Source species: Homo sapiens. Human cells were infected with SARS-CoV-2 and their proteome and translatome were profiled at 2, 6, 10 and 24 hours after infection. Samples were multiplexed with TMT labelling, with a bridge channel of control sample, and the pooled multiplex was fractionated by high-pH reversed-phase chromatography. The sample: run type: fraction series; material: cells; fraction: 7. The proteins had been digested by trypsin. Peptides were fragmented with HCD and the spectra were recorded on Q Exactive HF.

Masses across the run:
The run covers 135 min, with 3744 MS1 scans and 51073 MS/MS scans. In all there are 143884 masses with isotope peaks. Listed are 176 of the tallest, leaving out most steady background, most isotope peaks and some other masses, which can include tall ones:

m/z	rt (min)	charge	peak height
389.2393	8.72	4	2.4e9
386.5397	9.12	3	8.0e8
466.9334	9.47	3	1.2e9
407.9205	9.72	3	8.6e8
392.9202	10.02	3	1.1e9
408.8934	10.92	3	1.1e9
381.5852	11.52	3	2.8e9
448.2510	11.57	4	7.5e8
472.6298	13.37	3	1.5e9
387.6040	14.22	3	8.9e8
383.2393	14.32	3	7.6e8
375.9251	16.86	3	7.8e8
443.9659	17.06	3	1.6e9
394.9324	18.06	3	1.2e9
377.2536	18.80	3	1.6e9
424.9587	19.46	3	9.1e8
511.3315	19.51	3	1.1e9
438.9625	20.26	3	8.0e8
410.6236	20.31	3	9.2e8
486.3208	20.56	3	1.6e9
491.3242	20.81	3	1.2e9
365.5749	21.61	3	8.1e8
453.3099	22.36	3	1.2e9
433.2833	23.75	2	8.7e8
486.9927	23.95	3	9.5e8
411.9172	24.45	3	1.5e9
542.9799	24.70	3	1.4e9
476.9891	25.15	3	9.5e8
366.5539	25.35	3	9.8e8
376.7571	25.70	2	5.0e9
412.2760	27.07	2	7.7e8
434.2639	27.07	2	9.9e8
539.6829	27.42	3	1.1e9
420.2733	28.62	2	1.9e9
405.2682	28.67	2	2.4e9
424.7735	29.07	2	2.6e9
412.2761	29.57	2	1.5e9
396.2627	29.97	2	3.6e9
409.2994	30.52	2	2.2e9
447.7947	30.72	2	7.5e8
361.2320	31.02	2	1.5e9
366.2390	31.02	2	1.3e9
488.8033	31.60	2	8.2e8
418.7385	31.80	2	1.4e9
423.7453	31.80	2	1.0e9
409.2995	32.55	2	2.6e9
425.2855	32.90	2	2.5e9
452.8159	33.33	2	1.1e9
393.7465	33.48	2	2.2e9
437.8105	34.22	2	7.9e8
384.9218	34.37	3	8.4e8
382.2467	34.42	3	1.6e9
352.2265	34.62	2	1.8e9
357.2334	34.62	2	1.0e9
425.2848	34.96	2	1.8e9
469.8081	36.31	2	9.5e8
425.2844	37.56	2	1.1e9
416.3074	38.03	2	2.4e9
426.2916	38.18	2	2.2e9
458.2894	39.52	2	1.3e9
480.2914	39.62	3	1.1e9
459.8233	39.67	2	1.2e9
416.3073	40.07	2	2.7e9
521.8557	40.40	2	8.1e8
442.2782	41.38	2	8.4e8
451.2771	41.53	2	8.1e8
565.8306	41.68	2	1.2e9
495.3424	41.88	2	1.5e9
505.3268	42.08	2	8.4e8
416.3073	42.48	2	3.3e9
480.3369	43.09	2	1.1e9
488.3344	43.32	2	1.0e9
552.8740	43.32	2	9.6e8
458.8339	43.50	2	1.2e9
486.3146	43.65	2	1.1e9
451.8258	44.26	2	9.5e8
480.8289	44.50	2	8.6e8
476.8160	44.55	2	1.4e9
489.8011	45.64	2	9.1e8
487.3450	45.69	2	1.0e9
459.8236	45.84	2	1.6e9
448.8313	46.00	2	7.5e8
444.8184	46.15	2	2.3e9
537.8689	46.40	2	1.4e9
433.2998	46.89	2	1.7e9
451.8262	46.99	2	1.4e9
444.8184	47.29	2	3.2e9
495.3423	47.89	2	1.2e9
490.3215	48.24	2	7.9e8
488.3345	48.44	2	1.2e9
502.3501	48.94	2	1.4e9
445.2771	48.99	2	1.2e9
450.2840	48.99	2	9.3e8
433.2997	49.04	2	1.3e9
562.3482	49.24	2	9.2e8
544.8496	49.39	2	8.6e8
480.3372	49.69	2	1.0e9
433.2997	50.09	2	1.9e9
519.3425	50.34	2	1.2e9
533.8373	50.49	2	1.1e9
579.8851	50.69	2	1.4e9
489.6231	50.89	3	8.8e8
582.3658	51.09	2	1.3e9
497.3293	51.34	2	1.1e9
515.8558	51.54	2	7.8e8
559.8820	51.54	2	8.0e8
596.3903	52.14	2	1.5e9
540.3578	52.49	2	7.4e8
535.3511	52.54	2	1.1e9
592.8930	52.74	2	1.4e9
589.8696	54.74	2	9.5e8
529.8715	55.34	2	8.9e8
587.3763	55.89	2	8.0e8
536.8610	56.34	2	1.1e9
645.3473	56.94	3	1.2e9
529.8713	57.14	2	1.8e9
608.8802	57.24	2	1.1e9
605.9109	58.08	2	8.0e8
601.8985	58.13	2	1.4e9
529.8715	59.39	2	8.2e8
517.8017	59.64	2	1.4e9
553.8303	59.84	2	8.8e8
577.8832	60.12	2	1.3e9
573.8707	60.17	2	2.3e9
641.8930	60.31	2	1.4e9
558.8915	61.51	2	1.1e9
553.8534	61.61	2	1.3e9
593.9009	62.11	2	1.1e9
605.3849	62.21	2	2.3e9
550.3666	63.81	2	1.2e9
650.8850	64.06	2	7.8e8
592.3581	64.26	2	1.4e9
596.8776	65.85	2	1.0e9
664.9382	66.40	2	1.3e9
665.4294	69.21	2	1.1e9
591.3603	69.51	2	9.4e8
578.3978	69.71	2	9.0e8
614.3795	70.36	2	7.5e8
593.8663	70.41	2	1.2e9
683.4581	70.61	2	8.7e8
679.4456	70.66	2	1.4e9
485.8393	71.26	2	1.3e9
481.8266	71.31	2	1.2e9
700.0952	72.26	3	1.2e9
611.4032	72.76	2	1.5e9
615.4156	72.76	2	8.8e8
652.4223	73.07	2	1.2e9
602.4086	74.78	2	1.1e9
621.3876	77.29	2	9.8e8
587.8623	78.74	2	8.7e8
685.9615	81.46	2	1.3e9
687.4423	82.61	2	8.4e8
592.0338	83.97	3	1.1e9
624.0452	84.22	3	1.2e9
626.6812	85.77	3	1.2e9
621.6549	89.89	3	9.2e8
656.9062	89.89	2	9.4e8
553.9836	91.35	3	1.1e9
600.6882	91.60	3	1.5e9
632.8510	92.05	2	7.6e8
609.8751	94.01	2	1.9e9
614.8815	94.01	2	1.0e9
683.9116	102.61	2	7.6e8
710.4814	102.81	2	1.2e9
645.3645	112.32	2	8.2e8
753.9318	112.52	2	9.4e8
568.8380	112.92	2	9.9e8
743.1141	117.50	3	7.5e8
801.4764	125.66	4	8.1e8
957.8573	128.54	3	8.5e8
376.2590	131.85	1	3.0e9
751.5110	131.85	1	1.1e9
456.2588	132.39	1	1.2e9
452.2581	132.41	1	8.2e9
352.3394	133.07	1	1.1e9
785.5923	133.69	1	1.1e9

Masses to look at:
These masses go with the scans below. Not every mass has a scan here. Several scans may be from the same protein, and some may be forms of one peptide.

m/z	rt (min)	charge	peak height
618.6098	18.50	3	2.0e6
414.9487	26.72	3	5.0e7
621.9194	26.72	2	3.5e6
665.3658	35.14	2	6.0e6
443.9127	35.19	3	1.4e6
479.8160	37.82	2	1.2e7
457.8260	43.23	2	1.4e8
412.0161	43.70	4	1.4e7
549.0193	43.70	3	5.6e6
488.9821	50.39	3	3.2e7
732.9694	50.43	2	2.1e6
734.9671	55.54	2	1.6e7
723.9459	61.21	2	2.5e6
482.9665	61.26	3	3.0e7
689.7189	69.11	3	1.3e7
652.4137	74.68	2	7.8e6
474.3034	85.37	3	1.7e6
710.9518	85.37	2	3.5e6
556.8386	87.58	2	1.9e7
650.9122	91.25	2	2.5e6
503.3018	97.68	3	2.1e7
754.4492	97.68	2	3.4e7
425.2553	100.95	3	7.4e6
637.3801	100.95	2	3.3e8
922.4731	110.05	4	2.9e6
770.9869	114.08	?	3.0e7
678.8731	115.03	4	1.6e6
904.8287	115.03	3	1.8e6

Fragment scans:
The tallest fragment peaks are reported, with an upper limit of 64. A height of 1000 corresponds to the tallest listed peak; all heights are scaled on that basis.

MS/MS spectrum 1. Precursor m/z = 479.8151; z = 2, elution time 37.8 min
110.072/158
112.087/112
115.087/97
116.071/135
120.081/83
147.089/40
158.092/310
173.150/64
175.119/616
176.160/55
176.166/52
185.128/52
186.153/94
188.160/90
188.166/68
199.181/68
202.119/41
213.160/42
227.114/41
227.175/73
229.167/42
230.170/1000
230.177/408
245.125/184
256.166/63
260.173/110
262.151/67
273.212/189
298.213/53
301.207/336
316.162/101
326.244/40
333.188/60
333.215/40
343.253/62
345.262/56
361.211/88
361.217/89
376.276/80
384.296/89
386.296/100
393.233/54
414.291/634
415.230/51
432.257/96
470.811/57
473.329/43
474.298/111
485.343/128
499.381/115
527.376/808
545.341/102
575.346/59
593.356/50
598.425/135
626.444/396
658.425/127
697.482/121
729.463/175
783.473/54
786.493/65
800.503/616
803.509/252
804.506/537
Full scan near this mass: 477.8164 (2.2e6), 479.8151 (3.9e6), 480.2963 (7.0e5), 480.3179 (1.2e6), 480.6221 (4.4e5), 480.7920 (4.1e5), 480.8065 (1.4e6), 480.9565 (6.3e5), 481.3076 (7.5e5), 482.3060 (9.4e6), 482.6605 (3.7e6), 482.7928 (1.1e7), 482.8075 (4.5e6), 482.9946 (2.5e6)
Peak identities: 230.170 is whole tag | 527.376 is b3 | 414.291 is b2 | 175.119 is y1 | 626.444 is b4 | 301.207 is b1 | 158.092 is y1-NH3 | 273.212 is a1 | 245.125 is y2-NH3 | 658.425 is y6 | 697.482 is b5 | 499.381 is a3 | 112.087 is imm. R-NH3 | 545.341 is y5 | 316.162 is y3-NH3 | 386.296 is a2 | 432.257 is y4 | 227.175 is internal-LI | 199.181 is internal-LI-CO | 262.151 is y2 | 333.188 is y3 | 470.811 is p-H2O++ | 415.230 is y4-NH3 | 213.160 is internal-IV | 326.244 is internal-LIV
Suggested sequence: [+229.1629]-ALIVASR [probable]
Protein: Snurportin-1 (SNUPN, O95149)

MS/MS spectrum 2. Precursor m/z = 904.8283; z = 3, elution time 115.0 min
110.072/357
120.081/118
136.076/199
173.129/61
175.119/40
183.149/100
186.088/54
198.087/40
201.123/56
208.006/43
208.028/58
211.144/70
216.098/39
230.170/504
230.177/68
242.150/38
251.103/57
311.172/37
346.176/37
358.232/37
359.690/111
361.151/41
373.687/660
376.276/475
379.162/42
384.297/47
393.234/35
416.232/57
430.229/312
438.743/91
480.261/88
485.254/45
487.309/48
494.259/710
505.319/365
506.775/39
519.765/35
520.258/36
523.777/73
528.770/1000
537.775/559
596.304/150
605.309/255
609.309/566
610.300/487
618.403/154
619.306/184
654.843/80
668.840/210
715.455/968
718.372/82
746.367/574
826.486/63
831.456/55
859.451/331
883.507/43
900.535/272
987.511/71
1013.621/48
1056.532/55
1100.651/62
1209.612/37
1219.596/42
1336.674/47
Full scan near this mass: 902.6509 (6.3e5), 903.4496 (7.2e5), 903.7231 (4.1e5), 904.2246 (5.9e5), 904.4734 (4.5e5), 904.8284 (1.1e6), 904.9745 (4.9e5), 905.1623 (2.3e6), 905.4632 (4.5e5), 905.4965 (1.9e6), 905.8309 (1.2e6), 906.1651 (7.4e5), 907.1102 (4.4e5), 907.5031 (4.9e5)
Peak identities: 528.770 is b7-H2O++ | 715.455 is y4 | 494.259 is b6++ | 373.687 is b4++ | 746.367 is b4 | 609.309 is b3 | 537.775 is b7++ | 230.170 is whole tag | 610.300 is b8-H2O++ | 376.276 is y1 | 505.319 is y2 | 110.072 is imm. H | 859.451 is b5 | 430.229 is b5++ | 900.535 is y6 | 668.840 is b9++ | 136.076 is imm. Y | 619.306 is b8++ | 618.403 is y3 | 183.149 is internal-PL-CO | 718.372 is a4 | 987.511 is b6 | 211.144 is internal-PL | 826.486 is y5-NH3 | 1100.651 is y8 | 173.129 is internal-SL-CO | 251.103 is internal-SY | 201.123 is internal-SL | 831.456 is a5 | 1056.532 is b7-H2O | 186.088 is internal-GQ | 487.309 is y2-H2O | 1013.621 is y7 | 1336.674 is b9 | 485.254 is b6-H2O++ | 883.507 is y6-NH3 | 1219.596 is b8-H2O | 379.162 is internal-QSY | 361.151 is internal-QSY-H2O | 198.087 is internal-QS-H2O | 216.098 is internal-QS | 242.150 is internal-LQ | 358.232 is y4++ | 393.234 is b1
Suggested sequence: [+229.1629]-YTDHLQSYVIYSLGQPLEK[+229.1629] [confident]
Protein: Exocyst complex component 1 (EXOC1, Q9NV70)

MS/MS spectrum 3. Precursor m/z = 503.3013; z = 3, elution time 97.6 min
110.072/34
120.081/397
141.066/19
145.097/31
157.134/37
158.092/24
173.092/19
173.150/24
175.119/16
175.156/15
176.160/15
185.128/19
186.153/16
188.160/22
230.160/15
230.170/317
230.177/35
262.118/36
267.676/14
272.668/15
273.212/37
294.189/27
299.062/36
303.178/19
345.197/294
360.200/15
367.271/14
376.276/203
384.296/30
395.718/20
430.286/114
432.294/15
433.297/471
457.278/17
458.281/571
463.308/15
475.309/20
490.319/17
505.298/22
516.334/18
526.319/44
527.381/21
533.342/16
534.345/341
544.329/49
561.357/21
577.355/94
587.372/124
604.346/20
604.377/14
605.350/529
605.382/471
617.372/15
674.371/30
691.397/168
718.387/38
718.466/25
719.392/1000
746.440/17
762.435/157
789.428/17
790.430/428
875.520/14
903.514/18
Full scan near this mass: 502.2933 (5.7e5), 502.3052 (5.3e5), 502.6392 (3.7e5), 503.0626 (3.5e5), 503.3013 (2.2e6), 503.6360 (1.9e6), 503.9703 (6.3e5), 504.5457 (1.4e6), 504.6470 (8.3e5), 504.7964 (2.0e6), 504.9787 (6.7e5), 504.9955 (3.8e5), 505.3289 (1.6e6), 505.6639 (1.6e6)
Peak identities: 719.392 is b4 | 458.281 is b2 | 605.350 is b3 | 433.297 is y2 | 605.382 is y4 | 790.430 is b5 | 120.081 is imm. F | 534.345 is y3 | 230.170 is whole tag | 345.197 is b1 | 376.276 is y1 | 691.397 is a4 | 762.435 is a5 | 587.372 is y4-H2O | 430.286 is a2 | 577.355 is a3 | 157.134 is internal-AI-CO | 262.118 is internal-FN | 145.097 is internal-AT-CO | 294.189 is y4-H2O++ | 718.466 is y5 | 173.092 is internal-AT | 185.128 is internal-AI | 903.514 is b6 | 516.334 is y3-H2O | 875.520 is a6 | 267.676 is y3++
Suggested sequence: [+229.1629]-DLFNAIATGK[+229.1629] [confident]
Protein: Catalase (CAT, P04040)

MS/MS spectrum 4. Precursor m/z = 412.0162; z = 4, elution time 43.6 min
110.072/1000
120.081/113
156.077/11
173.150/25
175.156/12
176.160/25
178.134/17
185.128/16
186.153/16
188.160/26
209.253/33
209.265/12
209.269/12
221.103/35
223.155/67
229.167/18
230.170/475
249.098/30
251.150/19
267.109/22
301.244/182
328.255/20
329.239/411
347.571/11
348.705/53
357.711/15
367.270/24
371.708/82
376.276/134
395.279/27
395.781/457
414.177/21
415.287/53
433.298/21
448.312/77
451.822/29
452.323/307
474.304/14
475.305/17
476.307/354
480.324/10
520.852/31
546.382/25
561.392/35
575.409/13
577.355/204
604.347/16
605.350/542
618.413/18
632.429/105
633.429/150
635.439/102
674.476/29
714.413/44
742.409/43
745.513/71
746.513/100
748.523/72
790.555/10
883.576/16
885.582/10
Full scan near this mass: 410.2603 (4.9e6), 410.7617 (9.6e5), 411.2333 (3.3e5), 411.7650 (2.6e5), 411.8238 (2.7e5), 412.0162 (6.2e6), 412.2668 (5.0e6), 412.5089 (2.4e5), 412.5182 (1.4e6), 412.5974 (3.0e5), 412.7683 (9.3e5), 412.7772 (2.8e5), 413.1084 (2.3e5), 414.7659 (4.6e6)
Peak identities: 110.072 is imm. H | 605.350 is b3 | 230.170 is whole tag | 395.781 is y3++ | 329.239 is b1 | 476.307 is b2 | 452.323 is y4++ | 577.355 is a3 | 301.244 is a1 | 376.276 is y1 | 120.081 is imm. F | 371.708 is b4++ | 448.312 is a2 | 223.155 is internal-HI-CO | 415.287 is internal-GK[+229.1629] | 714.413 is a4 | 742.409 is b4 | 520.852 is y5++ | 249.098 is internal-EH-H2O | 367.270 is y2++ | 267.109 is internal-EH | 414.177 is internal-FEH | 251.150 is internal-HI | 347.571 is y5+++ | 790.555 is y3
Suggested sequence: [+229.1629]-VFEHIGK[+229.1629]K[+229.1629] [confident]
Protein: Catalase (CAT, P04040)

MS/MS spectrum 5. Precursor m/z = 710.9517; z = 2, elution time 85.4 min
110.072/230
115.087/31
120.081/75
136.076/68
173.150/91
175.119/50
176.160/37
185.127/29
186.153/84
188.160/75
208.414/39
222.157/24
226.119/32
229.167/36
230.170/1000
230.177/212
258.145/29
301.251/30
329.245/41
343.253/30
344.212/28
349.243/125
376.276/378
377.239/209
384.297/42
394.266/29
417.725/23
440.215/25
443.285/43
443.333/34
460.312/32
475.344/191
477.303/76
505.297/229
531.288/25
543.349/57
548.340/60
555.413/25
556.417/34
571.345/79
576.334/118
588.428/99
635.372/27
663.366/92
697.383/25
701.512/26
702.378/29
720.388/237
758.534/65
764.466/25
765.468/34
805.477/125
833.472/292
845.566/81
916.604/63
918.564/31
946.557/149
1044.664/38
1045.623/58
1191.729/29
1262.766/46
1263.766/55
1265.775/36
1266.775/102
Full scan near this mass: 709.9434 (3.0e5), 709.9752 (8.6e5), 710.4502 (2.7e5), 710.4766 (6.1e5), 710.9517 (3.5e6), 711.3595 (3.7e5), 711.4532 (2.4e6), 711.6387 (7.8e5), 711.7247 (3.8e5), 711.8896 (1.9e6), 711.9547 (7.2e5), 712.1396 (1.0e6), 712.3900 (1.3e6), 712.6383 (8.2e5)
Peak identities: 230.170 is whole tag | 376.276 is y1 | 833.472 is b6 | 720.388 is b5 | 505.297 is b2 | 377.239 is b1 | 475.344 is y2 | 946.557 is b7 | 349.243 is a1 | 805.477 is a6 | 576.334 is b3 | 588.428 is y3 | 663.366 is b4 | 845.566 is y6 | 477.303 is a2 | 120.081 is imm. F | 758.534 is y5 | 916.604 is y7 | 548.340 is a3 | 1045.623 is b8 | 1044.664 is y8 | 918.564 is a7 | 258.145 is internal-SGL | 702.378 is b5-H2O | 635.372 is a4 | 701.512 is y4
Suggested sequence: [+229.1629]-FQASGLIVK[+229.1629] [confident]
Protein: Activating signal cointegrator 1 complex subunit 1 (ASCC1, Q8N9N2)

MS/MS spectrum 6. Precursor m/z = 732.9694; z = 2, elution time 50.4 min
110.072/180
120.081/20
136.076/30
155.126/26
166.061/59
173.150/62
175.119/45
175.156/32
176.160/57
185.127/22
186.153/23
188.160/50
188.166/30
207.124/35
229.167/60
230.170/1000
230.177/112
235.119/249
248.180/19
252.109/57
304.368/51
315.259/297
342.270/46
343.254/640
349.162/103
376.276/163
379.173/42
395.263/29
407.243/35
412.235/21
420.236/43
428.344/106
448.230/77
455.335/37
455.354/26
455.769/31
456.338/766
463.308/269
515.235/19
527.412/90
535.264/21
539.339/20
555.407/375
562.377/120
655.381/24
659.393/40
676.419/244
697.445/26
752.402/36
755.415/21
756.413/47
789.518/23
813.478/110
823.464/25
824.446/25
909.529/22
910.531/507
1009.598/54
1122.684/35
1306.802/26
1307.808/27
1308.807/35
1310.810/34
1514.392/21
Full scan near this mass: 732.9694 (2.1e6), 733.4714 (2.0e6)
Peak identities: 230.170 is whole tag | 456.338 is b2 | 343.254 is b1 | 910.531 is y6 | 555.407 is b3 | 315.259 is a1 | 463.308 is y2 | 235.119 is internal-PH | 676.419 is y4 | 110.072 is imm. H | 376.276 is y1 | 562.377 is y3 | 813.478 is y5 | 428.344 is a2 | 349.162 is internal-PHN | 527.412 is a3 | 448.230 is internal-VPHN | 252.109 is internal-HN | 1009.598 is y7 | 659.393 is y4-NH3 | 1122.684 is y8 | 207.124 is internal-PH-CO | 407.243 is y5++ | 455.769 is y6++ | 395.263 is b5++ | 789.518 is b5 | 535.264 is internal-PHNVS
Suggested sequence: [+229.1629]-IIVPHNVSK[+229.1629] [confident]
Protein: Enhancer of mRNA-decapping protein 3 (EDC3, Q96F86)

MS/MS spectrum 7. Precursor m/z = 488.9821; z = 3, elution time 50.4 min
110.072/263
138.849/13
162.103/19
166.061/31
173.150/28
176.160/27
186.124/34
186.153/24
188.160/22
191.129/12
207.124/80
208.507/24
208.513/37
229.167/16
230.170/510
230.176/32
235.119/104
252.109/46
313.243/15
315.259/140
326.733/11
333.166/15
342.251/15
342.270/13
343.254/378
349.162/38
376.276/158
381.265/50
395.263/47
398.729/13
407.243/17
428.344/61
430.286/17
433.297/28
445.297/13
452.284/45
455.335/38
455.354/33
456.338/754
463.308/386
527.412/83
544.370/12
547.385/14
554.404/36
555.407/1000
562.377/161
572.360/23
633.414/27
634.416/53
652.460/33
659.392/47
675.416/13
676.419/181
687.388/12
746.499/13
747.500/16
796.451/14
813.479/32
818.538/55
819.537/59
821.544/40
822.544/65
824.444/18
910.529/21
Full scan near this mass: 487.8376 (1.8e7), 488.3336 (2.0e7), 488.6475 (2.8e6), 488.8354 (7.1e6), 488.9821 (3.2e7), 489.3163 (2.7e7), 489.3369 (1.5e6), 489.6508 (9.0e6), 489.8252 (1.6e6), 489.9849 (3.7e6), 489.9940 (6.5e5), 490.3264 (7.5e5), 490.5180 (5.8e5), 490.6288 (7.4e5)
The same neutral mass as scan 6, at another charge and at about the same time. Recurring here: that scan's b5++, y1, y2, y3, y4, y5, y5++ and y6.
Peak identities: 555.407 is b3 | 456.338 is b2 | 230.170 is whole tag | 463.308 is y2 | 343.254 is b1 | 110.072 is imm. H | 676.419 is y4 | 562.377 is y3 | 376.276 is y1 | 315.259 is a1 | 235.119 is internal-PH | 527.412 is a3 | 207.124 is internal-PH-CO | 428.344 is a2 | 395.263 is b5++ | 659.392 is y4-NH3 | 252.109 is internal-HN | 452.284 is b6++ | 349.162 is internal-PHN | 652.460 is b4 | 813.479 is y5 | 910.529 is y6 | 407.243 is y5++ | 796.451 is y5-NH3 | 398.729 is y5-NH3++ | 445.297 is y2-H2O | 544.370 is y3-H2O
Suggested sequence: [+229.1629]-IIVPHNVSK[+229.1629] [confident]
Protein: Enhancer of mRNA-decapping protein 3 (EDC3, Q96F86)

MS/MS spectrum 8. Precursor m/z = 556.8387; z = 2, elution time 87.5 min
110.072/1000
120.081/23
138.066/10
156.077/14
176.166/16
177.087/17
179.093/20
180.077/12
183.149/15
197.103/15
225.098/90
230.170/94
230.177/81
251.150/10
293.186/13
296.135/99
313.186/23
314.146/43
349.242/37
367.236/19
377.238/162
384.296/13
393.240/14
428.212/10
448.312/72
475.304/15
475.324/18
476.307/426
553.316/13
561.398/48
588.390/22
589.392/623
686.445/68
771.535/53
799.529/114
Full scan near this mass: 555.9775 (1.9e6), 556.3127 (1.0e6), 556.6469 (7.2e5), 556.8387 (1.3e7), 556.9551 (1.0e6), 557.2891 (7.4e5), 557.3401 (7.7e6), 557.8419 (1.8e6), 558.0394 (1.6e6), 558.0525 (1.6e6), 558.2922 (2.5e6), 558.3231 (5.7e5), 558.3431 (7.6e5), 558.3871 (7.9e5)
Peak identities: 110.072 is imm. H | 589.392 is b3 | 476.307 is b2 | 377.238 is b1 | 799.529 is b5 | 296.135 is y3-H2O | 230.170 is whole tag | 225.098 is internal-HS | 448.312 is a2 | 686.445 is b4 | 771.535 is a5 | 561.398 is a3 | 314.146 is y3 | 349.242 is a1 | 120.081 is imm. F | 177.087 is y2 | 197.103 is internal-HS-CO | 251.150 is internal-LH
Suggested sequence: [+229.1629]-FVIPLHSA [confident]
Protein: Enhancer of mRNA-decapping protein 3 (EDC3, Q96F86)

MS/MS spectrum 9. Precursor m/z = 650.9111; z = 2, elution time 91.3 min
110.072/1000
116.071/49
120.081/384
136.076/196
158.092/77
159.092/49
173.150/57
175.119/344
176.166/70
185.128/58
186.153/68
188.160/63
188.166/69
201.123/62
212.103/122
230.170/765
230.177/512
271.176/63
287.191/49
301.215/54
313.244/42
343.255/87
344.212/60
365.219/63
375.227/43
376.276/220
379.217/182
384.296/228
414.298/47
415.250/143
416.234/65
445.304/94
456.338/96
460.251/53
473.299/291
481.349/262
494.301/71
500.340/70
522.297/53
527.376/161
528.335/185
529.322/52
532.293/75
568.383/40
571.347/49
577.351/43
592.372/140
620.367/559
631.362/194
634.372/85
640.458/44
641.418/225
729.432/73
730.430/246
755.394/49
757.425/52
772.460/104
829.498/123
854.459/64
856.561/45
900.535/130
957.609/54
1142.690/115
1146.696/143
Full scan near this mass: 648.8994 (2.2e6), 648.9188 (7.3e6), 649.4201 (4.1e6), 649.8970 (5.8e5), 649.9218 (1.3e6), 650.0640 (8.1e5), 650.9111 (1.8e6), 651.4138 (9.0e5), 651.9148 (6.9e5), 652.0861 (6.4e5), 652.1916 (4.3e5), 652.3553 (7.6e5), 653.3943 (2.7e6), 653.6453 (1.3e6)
Peak identities: 230.170 is whole tag | 175.119 is y1 | 730.430 is b5 | 631.362 is b4 | 900.535 is b7 | 829.498 is b6 | 158.092 is y1-NH3 | 532.293 is b3 | 271.176 is y2-NH3 | 344.212 is b1 | 957.609 is y9 | 856.561 is y8
Suggested sequence: [+229.1629]-NTSVVVALLR [confident]
Protein: Protein TANC1 (TANC1, Q9C0D5)
Probable co-eluting peptide: [+229.1629]-GQILMPNIGYGSNK[+229.1629] (3+), giving 376.276 is y1 | 415.250 is b2 | 528.335 is b3 | 577.351 is y3 | 634.372 is y4 | 641.418 is b4 | 772.460 is b5 | 854.459 is y6

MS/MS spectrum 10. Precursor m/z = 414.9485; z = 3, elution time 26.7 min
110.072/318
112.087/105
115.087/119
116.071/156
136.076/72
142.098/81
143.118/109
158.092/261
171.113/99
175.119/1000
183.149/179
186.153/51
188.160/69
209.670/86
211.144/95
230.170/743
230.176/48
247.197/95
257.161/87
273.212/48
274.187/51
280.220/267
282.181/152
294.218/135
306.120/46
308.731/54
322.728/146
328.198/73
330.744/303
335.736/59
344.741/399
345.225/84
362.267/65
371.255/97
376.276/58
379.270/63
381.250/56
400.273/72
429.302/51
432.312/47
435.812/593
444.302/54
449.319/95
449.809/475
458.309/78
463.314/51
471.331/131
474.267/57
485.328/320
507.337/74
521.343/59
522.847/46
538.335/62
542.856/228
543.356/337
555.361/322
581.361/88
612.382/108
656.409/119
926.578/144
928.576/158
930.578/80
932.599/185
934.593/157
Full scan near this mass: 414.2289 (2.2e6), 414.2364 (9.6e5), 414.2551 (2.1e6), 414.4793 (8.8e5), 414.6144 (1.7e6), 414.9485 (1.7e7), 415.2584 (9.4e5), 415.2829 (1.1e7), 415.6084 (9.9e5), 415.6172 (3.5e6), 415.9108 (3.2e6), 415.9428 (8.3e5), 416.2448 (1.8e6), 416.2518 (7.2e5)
Peak identities: 175.119 is y1 | 230.170 is whole tag | 449.809 is b4++ | 344.741 is b2++ | 555.361 is y5 | 485.328 is b5++ | 158.092 is y1-NH3 | 282.181 is internal-PIA | 294.218 is b1++ | 656.409 is y6 | 112.087 is imm. R-NH3 | 257.161 is y2-NH3 | 345.225 is y3 | 458.309 is y4 | 328.198 is y3-NH3 | 538.335 is y5-NH3 | 335.736 is b2-H2O++ | 381.250 is internal-PIAV | 274.187 is y2
Suggested sequence: [+229.1629]-K[+229.1629]TPIAVR [confident]
Protein: Catalase (CAT, P04040)

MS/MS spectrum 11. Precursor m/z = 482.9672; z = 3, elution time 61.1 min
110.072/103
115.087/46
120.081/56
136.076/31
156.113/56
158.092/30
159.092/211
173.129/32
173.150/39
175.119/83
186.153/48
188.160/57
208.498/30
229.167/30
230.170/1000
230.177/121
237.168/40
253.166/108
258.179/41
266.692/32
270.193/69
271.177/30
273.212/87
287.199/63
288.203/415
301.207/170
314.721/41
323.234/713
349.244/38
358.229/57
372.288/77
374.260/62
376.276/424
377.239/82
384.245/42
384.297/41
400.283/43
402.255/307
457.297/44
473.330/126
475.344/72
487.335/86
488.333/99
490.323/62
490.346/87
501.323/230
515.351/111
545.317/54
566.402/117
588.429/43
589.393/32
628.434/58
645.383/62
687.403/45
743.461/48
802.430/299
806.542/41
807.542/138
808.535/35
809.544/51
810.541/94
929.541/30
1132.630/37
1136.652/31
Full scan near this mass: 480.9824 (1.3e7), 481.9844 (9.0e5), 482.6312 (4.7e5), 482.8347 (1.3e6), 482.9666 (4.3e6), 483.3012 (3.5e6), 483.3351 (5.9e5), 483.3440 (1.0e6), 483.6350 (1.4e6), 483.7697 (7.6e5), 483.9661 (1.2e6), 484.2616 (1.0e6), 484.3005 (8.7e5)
Peak identities: 230.170 is whole tag | 323.234 is y3++ | 376.276 is y1 | 402.255 is b2 | 802.430 is b5 | 501.323 is b3 | 159.092 is imm. W | 301.207 is b1 | 473.330 is a3 | 515.351 is y2-NH3 | 273.212 is a1 | 270.193 is internal-LR | 374.260 is a2 | 628.434 is y3-NH3 | 743.461 is y4-NH3 | 687.403 is b4 | 384.245 is b2-H2O | 258.179 is y2-NH3++ | 314.721 is y3-NH3++ | 266.692 is y2++ | 929.541 is y5-NH3
Suggested sequence: [+229.1629]-ATVWDLRK[+229.1629] [confident]
Protein: Protein transport protein Sec31A (SEC31A, O94979)

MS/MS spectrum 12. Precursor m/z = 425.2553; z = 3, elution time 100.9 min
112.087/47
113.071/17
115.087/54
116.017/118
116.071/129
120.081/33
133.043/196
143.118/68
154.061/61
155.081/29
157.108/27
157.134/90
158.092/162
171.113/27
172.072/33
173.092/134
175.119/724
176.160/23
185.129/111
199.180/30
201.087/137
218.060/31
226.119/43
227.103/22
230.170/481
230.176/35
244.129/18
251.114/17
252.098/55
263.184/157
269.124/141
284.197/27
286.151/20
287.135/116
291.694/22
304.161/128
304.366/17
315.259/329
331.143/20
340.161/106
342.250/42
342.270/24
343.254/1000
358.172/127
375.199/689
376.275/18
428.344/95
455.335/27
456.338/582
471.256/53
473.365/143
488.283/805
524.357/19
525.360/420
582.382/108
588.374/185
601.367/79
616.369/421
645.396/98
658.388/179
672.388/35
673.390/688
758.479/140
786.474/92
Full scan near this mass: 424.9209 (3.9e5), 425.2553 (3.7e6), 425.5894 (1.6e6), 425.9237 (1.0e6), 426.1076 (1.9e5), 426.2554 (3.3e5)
Peak identities: 343.254 is b1 | 488.283 is y4 | 175.119 is y1 | 375.199 is y3 | 673.390 is b4 | 456.338 is b2 | 230.170 is whole tag | 616.369 is b3 | 315.259 is a1 | 133.043 is imm. C(cam) | 588.374 is a3 | 658.388 is y6 | 158.092 is y1-NH3 | 758.479 is a5 | 201.087 is internal-AE | 173.092 is internal-AE-CO | 304.161 is y2 | 358.172 is y3-NH3 | 287.135 is y2-NH3 | 185.129 is internal-LA | 645.396 is a4 | 428.344 is a2 | 786.474 is b5 | 157.134 is internal-LA-CO | 601.367 is y5 | 143.118 is internal-GL-CO | 471.256 is y4-NH3 | 112.087 is imm. R-NH3 | 218.060 is internal-C[+57.0215]G | 284.197 is internal-GLL | 171.113 is internal-GL | 157.108 is y1-H2O | 286.151 is y2-H2O | 331.143 is internal-LC[+57.0215]G
Suggested sequence: [+229.1629]-LLC[+57.0215]GLLAER [confident]
Protein: Macrophage migration inhibitory factor (MIF, P14174)

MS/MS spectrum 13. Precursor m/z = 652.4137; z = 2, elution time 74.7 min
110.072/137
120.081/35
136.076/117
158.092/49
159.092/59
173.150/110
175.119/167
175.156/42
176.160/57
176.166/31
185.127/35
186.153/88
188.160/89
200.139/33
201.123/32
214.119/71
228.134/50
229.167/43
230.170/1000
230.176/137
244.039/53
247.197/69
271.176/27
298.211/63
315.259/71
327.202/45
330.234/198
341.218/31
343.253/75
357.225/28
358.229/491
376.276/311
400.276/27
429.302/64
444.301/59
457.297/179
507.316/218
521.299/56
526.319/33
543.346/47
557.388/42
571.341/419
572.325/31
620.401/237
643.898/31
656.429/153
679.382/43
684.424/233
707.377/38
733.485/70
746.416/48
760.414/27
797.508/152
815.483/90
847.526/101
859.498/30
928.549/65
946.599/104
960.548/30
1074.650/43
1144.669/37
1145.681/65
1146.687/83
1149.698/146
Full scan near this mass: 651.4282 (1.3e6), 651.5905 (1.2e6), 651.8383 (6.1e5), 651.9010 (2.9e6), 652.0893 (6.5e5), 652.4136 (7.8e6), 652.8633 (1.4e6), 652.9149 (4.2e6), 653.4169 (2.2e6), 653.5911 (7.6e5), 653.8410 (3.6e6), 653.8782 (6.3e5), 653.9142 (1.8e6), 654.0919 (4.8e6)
Peak identities: 230.170 is whole tag | 358.229 is b1 | 571.341 is b3 | 376.276 is y1 | 620.401 is y3 | 684.424 is b4 | 507.316 is y2 | 330.234 is a1 | 457.297 is b2 | 656.429 is a4 | 797.508 is b5 | 946.599 is y6 | 847.526 is y5 | 214.119 is internal-VN | 733.485 is y4 | 928.549 is b6 | 429.302 is a2 | 228.134 is internal-NI | 543.346 is a3 | 327.202 is internal-VNI | 200.139 is internal-NI-CO | 341.218 is internal-NIL | 643.898 is p-NH3++
Suggested sequence: [+229.1629]-QVNILMK[+229.1629] [confident]
Protein: Exocyst complex component 1 (EXOC1, Q9NV70)

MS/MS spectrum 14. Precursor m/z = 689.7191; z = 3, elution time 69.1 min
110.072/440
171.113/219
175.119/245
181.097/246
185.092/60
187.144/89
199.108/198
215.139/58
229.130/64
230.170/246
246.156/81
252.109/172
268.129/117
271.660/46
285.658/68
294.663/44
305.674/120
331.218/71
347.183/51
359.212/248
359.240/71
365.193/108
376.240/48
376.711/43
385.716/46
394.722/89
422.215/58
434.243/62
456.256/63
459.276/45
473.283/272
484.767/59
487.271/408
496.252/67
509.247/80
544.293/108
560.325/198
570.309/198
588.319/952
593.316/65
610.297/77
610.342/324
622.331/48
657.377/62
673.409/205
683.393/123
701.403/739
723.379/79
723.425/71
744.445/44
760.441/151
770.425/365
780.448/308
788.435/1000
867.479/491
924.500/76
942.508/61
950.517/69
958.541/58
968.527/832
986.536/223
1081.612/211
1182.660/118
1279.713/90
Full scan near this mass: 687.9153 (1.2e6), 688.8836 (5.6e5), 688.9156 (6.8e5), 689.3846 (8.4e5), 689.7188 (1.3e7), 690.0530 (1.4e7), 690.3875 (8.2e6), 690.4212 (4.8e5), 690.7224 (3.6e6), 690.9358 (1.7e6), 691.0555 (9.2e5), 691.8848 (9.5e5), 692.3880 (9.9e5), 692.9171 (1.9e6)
Peak identities: 788.435 is b5 | 588.319 is b3 | 968.527 is y9 | 701.403 is b4 | 867.479 is y8 | 110.072 is imm. H | 487.271 is b2 | 770.425 is b5-H2O | 610.342 is y5 | 780.448 is y7 | 473.283 is y4 | 359.212 is b1 | 230.170 is whole tag | 181.097 is internal-PT-H2O | 175.119 is y1 | 986.536 is b7 | 171.113 is internal-GL | 1081.612 is y10 | 673.409 is a4 | 199.108 is internal-PT | 560.325 is a3 | 570.309 is b3-H2O | 252.109 is internal-HN | 760.441 is a5 | 683.393 is b4-H2O | 305.674 is y5++ | 1182.660 is y11 | 365.193 is internal-LHN | 1279.713 is y12 | 187.144 is internal-TL-CO | 246.156 is y2 | 331.218 is a1 | 723.425 is y6 | 359.240 is y3 | 950.517 is y9-H2O | 593.316 is y5-NH3 | 229.130 is y2-NH3 | 456.256 is y4-NH3 | 434.243 is y8++ | 185.092 is internal-SP | 484.767 is y9++ | 422.215 is internal-GLHN | 958.541 is a7 | 215.139 is internal-TL | 459.276 is a2
Suggested sequence: [+229.1629]-EQTLSPTITSGLHNIAR [confident]
Protein: Protein transport protein Sec31A (SEC31A, O94979)

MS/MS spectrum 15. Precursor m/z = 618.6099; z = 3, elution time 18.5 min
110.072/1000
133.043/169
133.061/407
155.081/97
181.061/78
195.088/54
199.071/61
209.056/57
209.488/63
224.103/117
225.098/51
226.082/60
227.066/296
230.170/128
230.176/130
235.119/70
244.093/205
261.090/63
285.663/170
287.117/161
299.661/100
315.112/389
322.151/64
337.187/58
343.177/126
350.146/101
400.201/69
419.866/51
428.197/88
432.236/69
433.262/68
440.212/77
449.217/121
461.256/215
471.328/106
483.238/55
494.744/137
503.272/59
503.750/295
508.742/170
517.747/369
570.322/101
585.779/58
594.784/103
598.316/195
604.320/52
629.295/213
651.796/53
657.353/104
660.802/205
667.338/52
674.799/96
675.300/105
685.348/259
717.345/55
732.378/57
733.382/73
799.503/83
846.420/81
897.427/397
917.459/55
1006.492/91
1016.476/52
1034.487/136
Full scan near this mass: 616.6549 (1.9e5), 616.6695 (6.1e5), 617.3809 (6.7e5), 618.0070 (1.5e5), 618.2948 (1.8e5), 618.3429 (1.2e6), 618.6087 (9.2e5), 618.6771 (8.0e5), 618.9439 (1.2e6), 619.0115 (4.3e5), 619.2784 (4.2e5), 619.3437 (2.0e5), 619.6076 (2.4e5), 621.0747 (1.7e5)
Peak identities: 110.072 is imm. H | 133.061 is y1 | 897.427 is b7 | 315.112 is internal-PGC[+57.0215] | 517.747 is b8++ | 685.348 is b5 | 461.256 is b3 | 244.093 is y2-H2O | 598.316 is b4 | 508.742 is b8-H2O++ | 133.043 is imm. C(cam) | 1034.487 is b8 | 230.170 is whole tag | 343.177 is b5++ | 449.217 is b7++ | 675.300 is b11++ isotope | 657.353 is a5 | 594.784 is b10++ | 350.146 is internal-PDH | 570.322 is a4 | 299.661 is b4++ | 155.081 is internal-PG | 674.799 is b11++ | 1006.492 is a8 | 428.197 is internal-PGC[+57.0215]L | 440.212 is b7-H2O++ | 235.119 is internal-HP | 433.262 is a3 | 322.151 is internal-HSP | 261.090 is internal-ME | 585.779 is b10-H2O++ | 667.338 is b5-H2O | 1016.476 is b8-H2O | 225.098 is internal-SH
Suggested sequence: [+229.1629]-GSSHSPDHPGC[+57.0215]LMEN [confident]
Protein: Snurportin-1 (SNUPN, O95149)

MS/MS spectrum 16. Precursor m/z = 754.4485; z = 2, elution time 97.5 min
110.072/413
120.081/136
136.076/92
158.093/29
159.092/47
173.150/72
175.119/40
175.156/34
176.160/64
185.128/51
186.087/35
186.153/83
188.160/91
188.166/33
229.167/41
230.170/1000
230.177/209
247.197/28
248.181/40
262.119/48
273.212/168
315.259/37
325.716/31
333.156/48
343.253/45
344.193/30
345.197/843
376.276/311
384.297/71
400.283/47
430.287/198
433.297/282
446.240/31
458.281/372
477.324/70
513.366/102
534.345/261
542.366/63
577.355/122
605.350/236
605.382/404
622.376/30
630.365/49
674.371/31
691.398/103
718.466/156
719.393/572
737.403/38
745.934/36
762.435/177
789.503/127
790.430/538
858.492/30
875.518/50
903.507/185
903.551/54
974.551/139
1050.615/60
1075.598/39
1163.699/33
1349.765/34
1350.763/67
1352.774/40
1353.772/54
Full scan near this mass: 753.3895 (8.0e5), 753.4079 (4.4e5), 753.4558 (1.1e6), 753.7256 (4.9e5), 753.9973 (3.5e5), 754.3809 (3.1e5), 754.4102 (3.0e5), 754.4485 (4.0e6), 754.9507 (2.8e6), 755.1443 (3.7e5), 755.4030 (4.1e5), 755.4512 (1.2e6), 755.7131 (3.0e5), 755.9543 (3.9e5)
Same neutral mass as scan 3, at another charge and at about the same time. Shared peaks include that scan's b4, b5, b6, y1, y2, y3, y4 and y5.
Peak identities: 230.170 is whole tag | 345.197 is b1 | 719.393 is b4 | 790.430 is b5 | 605.382 is y4 | 458.281 is b2 | 376.276 is y1 | 433.297 is y2 | 534.345 is y3 | 605.350 is b3 | 430.287 is a2 | 903.507 is b6 | 762.435 is a5 | 718.466 is y5 | 974.551 is b7 | 120.081 is imm. F | 789.503 is y6 | 577.355 is a3 | 691.398 is a4 | 1050.615 is y8 | 903.551 is y7 | 185.128 is internal-AI | 875.518 is a6 | 333.156 is internal-FNA | 262.119 is internal-FN | 1075.598 is b8 | 745.934 is p-NH3++ | 186.087 is internal-NA | 1163.699 is y9 | 446.240 is internal-LFNA | 158.093 is internal-NA-CO
Suggested sequence: [+229.1629]-DLFNAIATGK[+229.1629] [confident]
Protein: Catalase (CAT, P04040)

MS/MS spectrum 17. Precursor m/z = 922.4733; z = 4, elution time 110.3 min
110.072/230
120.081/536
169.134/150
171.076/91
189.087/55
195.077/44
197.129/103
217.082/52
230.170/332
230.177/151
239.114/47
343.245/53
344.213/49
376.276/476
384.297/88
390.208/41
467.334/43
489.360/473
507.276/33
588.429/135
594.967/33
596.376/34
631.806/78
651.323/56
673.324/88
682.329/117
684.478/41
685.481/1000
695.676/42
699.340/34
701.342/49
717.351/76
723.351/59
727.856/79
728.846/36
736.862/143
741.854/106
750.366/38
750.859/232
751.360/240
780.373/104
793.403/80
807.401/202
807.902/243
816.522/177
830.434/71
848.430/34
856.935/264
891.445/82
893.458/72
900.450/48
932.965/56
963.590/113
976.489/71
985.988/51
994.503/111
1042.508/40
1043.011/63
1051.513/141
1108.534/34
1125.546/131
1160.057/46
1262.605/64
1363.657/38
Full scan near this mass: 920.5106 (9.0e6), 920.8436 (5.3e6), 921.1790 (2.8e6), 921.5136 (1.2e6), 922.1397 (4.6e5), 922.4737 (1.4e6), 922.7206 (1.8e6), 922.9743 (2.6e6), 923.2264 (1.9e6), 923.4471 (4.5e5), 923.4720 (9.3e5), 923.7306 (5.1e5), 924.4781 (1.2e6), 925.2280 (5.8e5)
Peak identities: 685.481 is y4 | 120.081 is imm. F | 376.276 is y1 | 489.360 is y2 | 230.170 is whole tag | 856.935 is b13++ | 807.902 is b12++ isotope | 751.360 is b11++ isotope | 750.859 is b11++ | 110.072 is imm. H | 807.401 is b12++ | 816.522 is y5 | 169.134 is internal-PV-CO | 1051.513 is b17++ | 588.429 is y3 | 1125.546 is b8 | 682.329 is b10++ | 963.590 is y6 | 994.503 is b7 | 741.854 is b11-H2O++ | 780.373 is b5 | 197.129 is internal-PV | 171.076 is internal-ST-H2O | 673.324 is b10-H2O++ | 891.445 is b14-H2O++ | 631.806 is b9++ | 893.458 is b6 | 976.489 is b7-H2O | 1262.605 is b9 | 1043.011 is b17-H2O++ isotope | 723.351 is b4 | 189.087 is internal-ST | 343.245 is y4++ | 217.082 is internal-SE | 344.213 is b1 | 701.342 is b17+++ | 900.450 is b14++ | 239.114 is internal-HT | 1160.057 is b19-NH3++ | 1042.508 is b17-H2O++ | 750.366 is b18+++ | 1363.657 is b10 | 848.430 is b13-NH3++ | 507.276 is b2
Suggested sequence: [+229.1629]-NYSEGLTMHTHIVSTSNFSETSAFMPVLK[+229.1629] [confident]
Protein: Protein transport protein Sec31A (SEC31A, O94979)

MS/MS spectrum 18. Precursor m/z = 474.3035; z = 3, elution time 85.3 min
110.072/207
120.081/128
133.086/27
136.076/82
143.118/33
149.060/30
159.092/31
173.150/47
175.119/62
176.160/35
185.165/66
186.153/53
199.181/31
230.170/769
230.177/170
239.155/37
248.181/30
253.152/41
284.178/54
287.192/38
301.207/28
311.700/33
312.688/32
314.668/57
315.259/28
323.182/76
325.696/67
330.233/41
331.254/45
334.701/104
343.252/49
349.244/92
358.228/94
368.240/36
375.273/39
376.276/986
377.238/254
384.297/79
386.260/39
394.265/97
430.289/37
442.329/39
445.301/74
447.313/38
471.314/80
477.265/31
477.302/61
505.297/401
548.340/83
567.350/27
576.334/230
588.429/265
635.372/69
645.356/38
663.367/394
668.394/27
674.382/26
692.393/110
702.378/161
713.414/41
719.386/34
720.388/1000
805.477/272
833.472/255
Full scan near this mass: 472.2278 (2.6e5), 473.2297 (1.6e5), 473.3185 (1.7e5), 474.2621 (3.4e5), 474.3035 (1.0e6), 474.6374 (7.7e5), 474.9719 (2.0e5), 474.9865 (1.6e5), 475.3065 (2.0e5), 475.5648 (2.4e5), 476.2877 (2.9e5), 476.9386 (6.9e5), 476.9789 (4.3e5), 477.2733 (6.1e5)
Same neutral mass as scan 5, in a different charge state and at about the same time. Recurring here: scan 5's b1, b2, b3, b4, b5, b6, y1 and y3.
Peak identities: 720.388 is b5 | 376.276 is y1 | 230.170 is whole tag | 505.297 is b2 | 663.367 is b4 | 805.477 is a6 | 588.429 is y3 | 833.472 is b6 | 377.238 is b1 | 576.334 is b3 | 702.378 is b5-H2O | 120.081 is imm. F | 692.393 is a5 | 349.244 is a1 | 548.340 is a3 | 635.372 is a4 | 477.302 is a2 | 645.356 is b4-H2O
Suggested sequence: [+229.1629]-FQASGLIVK[+229.1629] [confident]
Protein: Activating signal cointegrator 1 complex subunit 1 (ASCC1, Q8N9N2)

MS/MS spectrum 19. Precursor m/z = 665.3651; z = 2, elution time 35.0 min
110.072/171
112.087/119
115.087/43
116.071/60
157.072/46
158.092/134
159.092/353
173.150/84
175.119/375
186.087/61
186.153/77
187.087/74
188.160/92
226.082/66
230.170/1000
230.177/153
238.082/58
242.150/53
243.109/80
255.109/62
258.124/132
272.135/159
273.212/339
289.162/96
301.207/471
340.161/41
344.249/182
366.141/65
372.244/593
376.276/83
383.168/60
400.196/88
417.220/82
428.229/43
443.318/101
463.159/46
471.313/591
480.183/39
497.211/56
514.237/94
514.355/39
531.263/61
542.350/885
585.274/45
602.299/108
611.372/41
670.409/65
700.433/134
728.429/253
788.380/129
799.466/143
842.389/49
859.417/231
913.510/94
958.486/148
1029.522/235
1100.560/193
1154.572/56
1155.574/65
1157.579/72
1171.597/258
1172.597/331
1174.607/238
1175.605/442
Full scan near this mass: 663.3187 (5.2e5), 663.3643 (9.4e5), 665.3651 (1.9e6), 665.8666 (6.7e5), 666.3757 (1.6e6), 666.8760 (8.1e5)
Peak identities: 230.170 is whole tag | 542.350 is b4 | 372.244 is b2 | 471.313 is b3 | 301.207 is b1 | 175.119 is y1 | 159.092 is imm. W | 273.212 is a1 | 728.429 is b5 | 1029.522 is y9 | 859.417 is y7 | 344.249 is a2 | 272.135 is y2-NH3 | 958.486 is y8 | 799.466 is b6 | 700.433 is a5 | 158.092 is y1-NH3 | 258.124 is internal-AW | 788.380 is y6 | 112.087 is imm. R-NH3 | 602.299 is y5 | 443.318 is a3 | 289.162 is y2 | 913.510 is b7 | 514.237 is y4-NH3 | 400.196 is y3-NH3 | 417.220 is y3 | 243.109 is internal-NQ | 186.087 is internal-AN | 531.263 is y4 | 242.150 is internal-AVA | 842.389 is y7-NH3 | 585.274 is y5-NH3 | 428.229 is internal-AVAW | 514.355 is a4
Suggested sequence: [+229.1629]-AAVAWANQNR [confident]
Protein: Enhancer of mRNA-decapping protein 3 (EDC3, Q96F86)

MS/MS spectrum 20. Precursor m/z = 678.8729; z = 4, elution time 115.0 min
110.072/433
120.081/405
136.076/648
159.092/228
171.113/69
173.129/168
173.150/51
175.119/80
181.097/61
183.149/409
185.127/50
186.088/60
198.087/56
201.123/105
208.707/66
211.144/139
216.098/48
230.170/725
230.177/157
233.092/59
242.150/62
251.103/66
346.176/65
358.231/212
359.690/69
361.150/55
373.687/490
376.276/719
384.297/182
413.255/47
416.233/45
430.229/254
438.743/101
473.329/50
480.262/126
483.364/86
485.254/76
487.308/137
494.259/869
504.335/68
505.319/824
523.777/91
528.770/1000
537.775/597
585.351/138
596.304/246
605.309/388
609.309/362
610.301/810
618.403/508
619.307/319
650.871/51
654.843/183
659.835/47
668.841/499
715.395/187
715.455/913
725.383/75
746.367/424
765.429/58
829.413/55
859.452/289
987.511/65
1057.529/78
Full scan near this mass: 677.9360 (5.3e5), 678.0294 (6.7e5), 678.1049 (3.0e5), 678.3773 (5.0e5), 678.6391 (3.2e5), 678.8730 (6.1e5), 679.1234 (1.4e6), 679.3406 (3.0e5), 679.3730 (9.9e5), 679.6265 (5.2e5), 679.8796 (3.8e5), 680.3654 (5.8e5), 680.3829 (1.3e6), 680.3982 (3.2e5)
Same neutral mass as scan 2, in a different charge state and at about the same time. The peaks in common include that scan's b7++, b8++, b9++, y1, y2, y3, y4 and y4++.
Peak identities: 528.770 is b7-H2O++ | 715.455 is y4 | 494.259 is b6++ | 505.319 is y2 | 610.301 is b8-H2O++ | 230.170 is whole tag | 376.276 is y1 | 136.076 is imm. Y | 537.775 is b7++ | 618.403 is y3 | 668.841 is b9++ | 373.687 is b4++ | 110.072 is imm. H | 746.367 is b4 | 183.149 is internal-PL-CO | 609.309 is b3 | 619.307 is b8++ | 859.452 is b5 | 430.229 is b5++ | 358.231 is y4++ | 173.129 is internal-SL-CO | 211.144 is internal-PL | 487.308 is y2-H2O | 201.123 is internal-SL | 485.254 is b6-H2O++ | 725.383 is b10++ | 171.113 is internal-LG | 251.103 is internal-SY | 987.511 is b6 | 242.150 is internal-LQ | 186.088 is internal-GQ | 233.092 is internal-SY-H2O | 198.087 is internal-QS-H2O | 216.098 is internal-QS | 659.835 is b9-H2O++ | 413.255 is y5-H2O++
Suggested sequence: [+229.1629]-YTDHLQSYVIYSLGQPLEK[+229.1629] [confident]
Protein: Exocyst complex component 1 (EXOC1, Q9NV70)

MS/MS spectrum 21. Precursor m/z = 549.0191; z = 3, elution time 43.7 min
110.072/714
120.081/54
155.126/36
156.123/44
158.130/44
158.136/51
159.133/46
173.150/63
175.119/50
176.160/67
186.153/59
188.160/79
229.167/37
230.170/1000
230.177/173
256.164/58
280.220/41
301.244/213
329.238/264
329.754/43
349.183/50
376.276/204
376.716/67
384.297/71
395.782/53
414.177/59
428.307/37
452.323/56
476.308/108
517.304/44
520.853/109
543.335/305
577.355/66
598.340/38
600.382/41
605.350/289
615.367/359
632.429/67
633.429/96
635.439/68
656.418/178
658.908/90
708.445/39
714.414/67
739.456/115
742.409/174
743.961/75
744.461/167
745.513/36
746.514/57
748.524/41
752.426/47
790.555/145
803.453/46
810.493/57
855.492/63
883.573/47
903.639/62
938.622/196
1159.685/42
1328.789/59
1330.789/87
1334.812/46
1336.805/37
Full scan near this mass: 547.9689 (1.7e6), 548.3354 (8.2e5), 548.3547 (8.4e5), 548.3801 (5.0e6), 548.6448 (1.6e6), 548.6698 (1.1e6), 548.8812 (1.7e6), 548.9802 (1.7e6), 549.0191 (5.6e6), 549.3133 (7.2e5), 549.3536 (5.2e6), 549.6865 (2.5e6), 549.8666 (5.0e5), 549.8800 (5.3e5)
The same neutral mass as scan 4, at another charge and at about the same time. Shared peaks include scan 4's b2, b3, b4, y1, y3, y3++, y4++ and y5++.
Peak identities: 230.170 is whole tag | 110.072 is imm. H | 605.350 is b3 | 329.238 is b1 | 301.244 is a1 | 376.276 is y1 | 742.409 is b4 | 790.555 is y3 | 520.853 is y5++ | 476.308 is b2 | 658.908 is y7++ | 714.414 is a4 | 577.355 is a3 | 855.492 is b5 | 903.639 is y4 | 414.177 is internal-FEH | 452.323 is y4++ | 120.081 is imm. F | 395.782 is y3++
Suggested sequence: [+229.1629]-VFEHIGK[+229.1629]K[+229.1629] [confident]
Protein: Catalase (CAT, P04040)

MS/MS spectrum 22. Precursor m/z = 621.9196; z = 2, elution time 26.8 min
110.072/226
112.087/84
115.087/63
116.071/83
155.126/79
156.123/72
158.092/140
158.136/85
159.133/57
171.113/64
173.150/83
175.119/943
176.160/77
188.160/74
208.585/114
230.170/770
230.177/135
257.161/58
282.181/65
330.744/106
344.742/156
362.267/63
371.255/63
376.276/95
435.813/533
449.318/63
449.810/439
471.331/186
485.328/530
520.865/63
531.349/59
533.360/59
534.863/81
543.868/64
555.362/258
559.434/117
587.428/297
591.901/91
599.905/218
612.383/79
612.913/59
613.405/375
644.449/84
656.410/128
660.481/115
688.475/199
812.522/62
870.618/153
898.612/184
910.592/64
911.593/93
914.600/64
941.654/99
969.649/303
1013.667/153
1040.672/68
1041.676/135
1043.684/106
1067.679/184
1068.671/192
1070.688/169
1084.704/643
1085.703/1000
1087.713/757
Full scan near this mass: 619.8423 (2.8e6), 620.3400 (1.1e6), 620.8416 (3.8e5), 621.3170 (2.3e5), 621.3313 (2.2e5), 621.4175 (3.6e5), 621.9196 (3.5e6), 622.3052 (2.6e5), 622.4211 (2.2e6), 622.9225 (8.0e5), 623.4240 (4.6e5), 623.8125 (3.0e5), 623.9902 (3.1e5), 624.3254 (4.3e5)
The same neutral mass as scan 10, in a different charge state and at about the same time. Recurring here: that scan's b4++, b5++, y1, y5 and y6.
Peak identities: 175.119 is y1 | 230.170 is whole tag | 485.328 is b5++ | 449.810 is b4++ | 613.405 is p-NH3++ | 969.649 is b5 | 587.428 is b1 | 555.362 is y5 | 688.475 is b2 | 898.612 is b4 | 870.618 is a4 | 158.092 is y1-NH3 | 656.410 is y6 | 559.434 is a1 | 660.481 is a2 | 941.654 is a5 | 112.087 is imm. R-NH3 | 534.863 is b6++ | 282.181 is internal-PIA | 612.913 is p-H2O++ | 257.161 is y2-NH3
Suggested sequence: [+229.1629]-K[+229.1629]TPIAVR [probable]
Protein: Catalase (CAT, P04040)

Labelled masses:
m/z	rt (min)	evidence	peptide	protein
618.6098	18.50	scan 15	[+229.1629]-GSSHSPDHPGC[+57.0215]LMEN	SNUPN
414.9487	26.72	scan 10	[+229.1629]-K[+229.1629]TPIAVR	CAT
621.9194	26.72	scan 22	[+229.1629]-K[+229.1629]TPIAVR	CAT
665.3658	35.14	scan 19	[+229.1629]-AAVAWANQNR	EDC3
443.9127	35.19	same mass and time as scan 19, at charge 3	[+229.1629]-AAVAWANQNR	EDC3
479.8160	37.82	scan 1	[+229.1629]-ALIVASR	SNUPN
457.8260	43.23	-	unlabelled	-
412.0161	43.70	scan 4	[+229.1629]-VFEHIGK[+229.1629]K[+229.1629]	CAT
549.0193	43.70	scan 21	[+229.1629]-VFEHIGK[+229.1629]K[+229.1629]	CAT
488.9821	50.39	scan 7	[+229.1629]-IIVPHNVSK[+229.1629]	EDC3
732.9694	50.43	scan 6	[+229.1629]-IIVPHNVSK[+229.1629]	EDC3
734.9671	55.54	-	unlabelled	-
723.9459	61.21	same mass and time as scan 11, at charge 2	[+229.1629]-ATVWDLRK[+229.1629]	SEC31A
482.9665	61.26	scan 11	[+229.1629]-ATVWDLRK[+229.1629]	SEC31A
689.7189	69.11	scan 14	[+229.1629]-EQTLSPTITSGLHNIAR	SEC31A
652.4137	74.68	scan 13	[+229.1629]-QVNILMK[+229.1629]	EXOC1
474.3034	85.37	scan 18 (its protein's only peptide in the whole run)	[+229.1629]-FQASGLIVK[+229.1629]	ASCC1 (rests on one peptide)
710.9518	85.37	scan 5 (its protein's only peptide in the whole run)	[+229.1629]-FQASGLIVK[+229.1629]	ASCC1 (rests on one peptide)
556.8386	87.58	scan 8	[+229.1629]-FVIPLHSA	EDC3
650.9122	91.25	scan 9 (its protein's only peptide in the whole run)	[+229.1629]-NTSVVVALLR	TANC1 (rests on one peptide)
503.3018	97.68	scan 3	[+229.1629]-DLFNAIATGK[+229.1629]	CAT
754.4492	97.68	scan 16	[+229.1629]-DLFNAIATGK[+229.1629]	CAT
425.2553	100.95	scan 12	[+229.1629]-LLC[+57.0215]GLLAER	MIF
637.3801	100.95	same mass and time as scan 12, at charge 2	[+229.1629]-LLC[+57.0215]GLLAER	MIF
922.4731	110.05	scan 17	[+229.1629]-NYSEGLTMHTHIVSTSNFSETSAFMPVLK[+229.1629]	SEC31A
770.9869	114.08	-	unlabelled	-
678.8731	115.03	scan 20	[+229.1629]-YTDHLQSYVIYSLGQPLEK[+229.1629]	EXOC1
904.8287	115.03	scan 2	[+229.1629]-YTDHLQSYVIYSLGQPLEK[+229.1629]	EXOC1

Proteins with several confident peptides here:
- Scans 1 and 15: 2 peptides of Snurportin-1 (SNUPN, O95149). These scans cover residues 130-136 and 346-360 of its 360 residues.
- Scans 2, 13 and 20: 2 peptides of Exocyst complex component 1 (EXOC1, Q9NV70). These scans cover residues 213-219 and 759-777 of its 894 residues.
- Scans 3, 4, 10, 16, 21 and 22: 3 peptides of Catalase (CAT, P04040). These scans cover residues 99-112 and 264-273 of its 527 residues.
- Scans 6, 7, 8 and 19: 3 peptides of Enhancer of mRNA-decapping protein 3 (EDC3, Q96F86). These scans cover residues 261-269, 427-436 and 501-508 of its 508 residues.
- Scans 11, 14 and 17: 3 peptides of Protein transport protein Sec31A (SEC31A, O94979). These scans cover residues 193-200, 1159-1175 and 1181-1209 of its 1220 residues.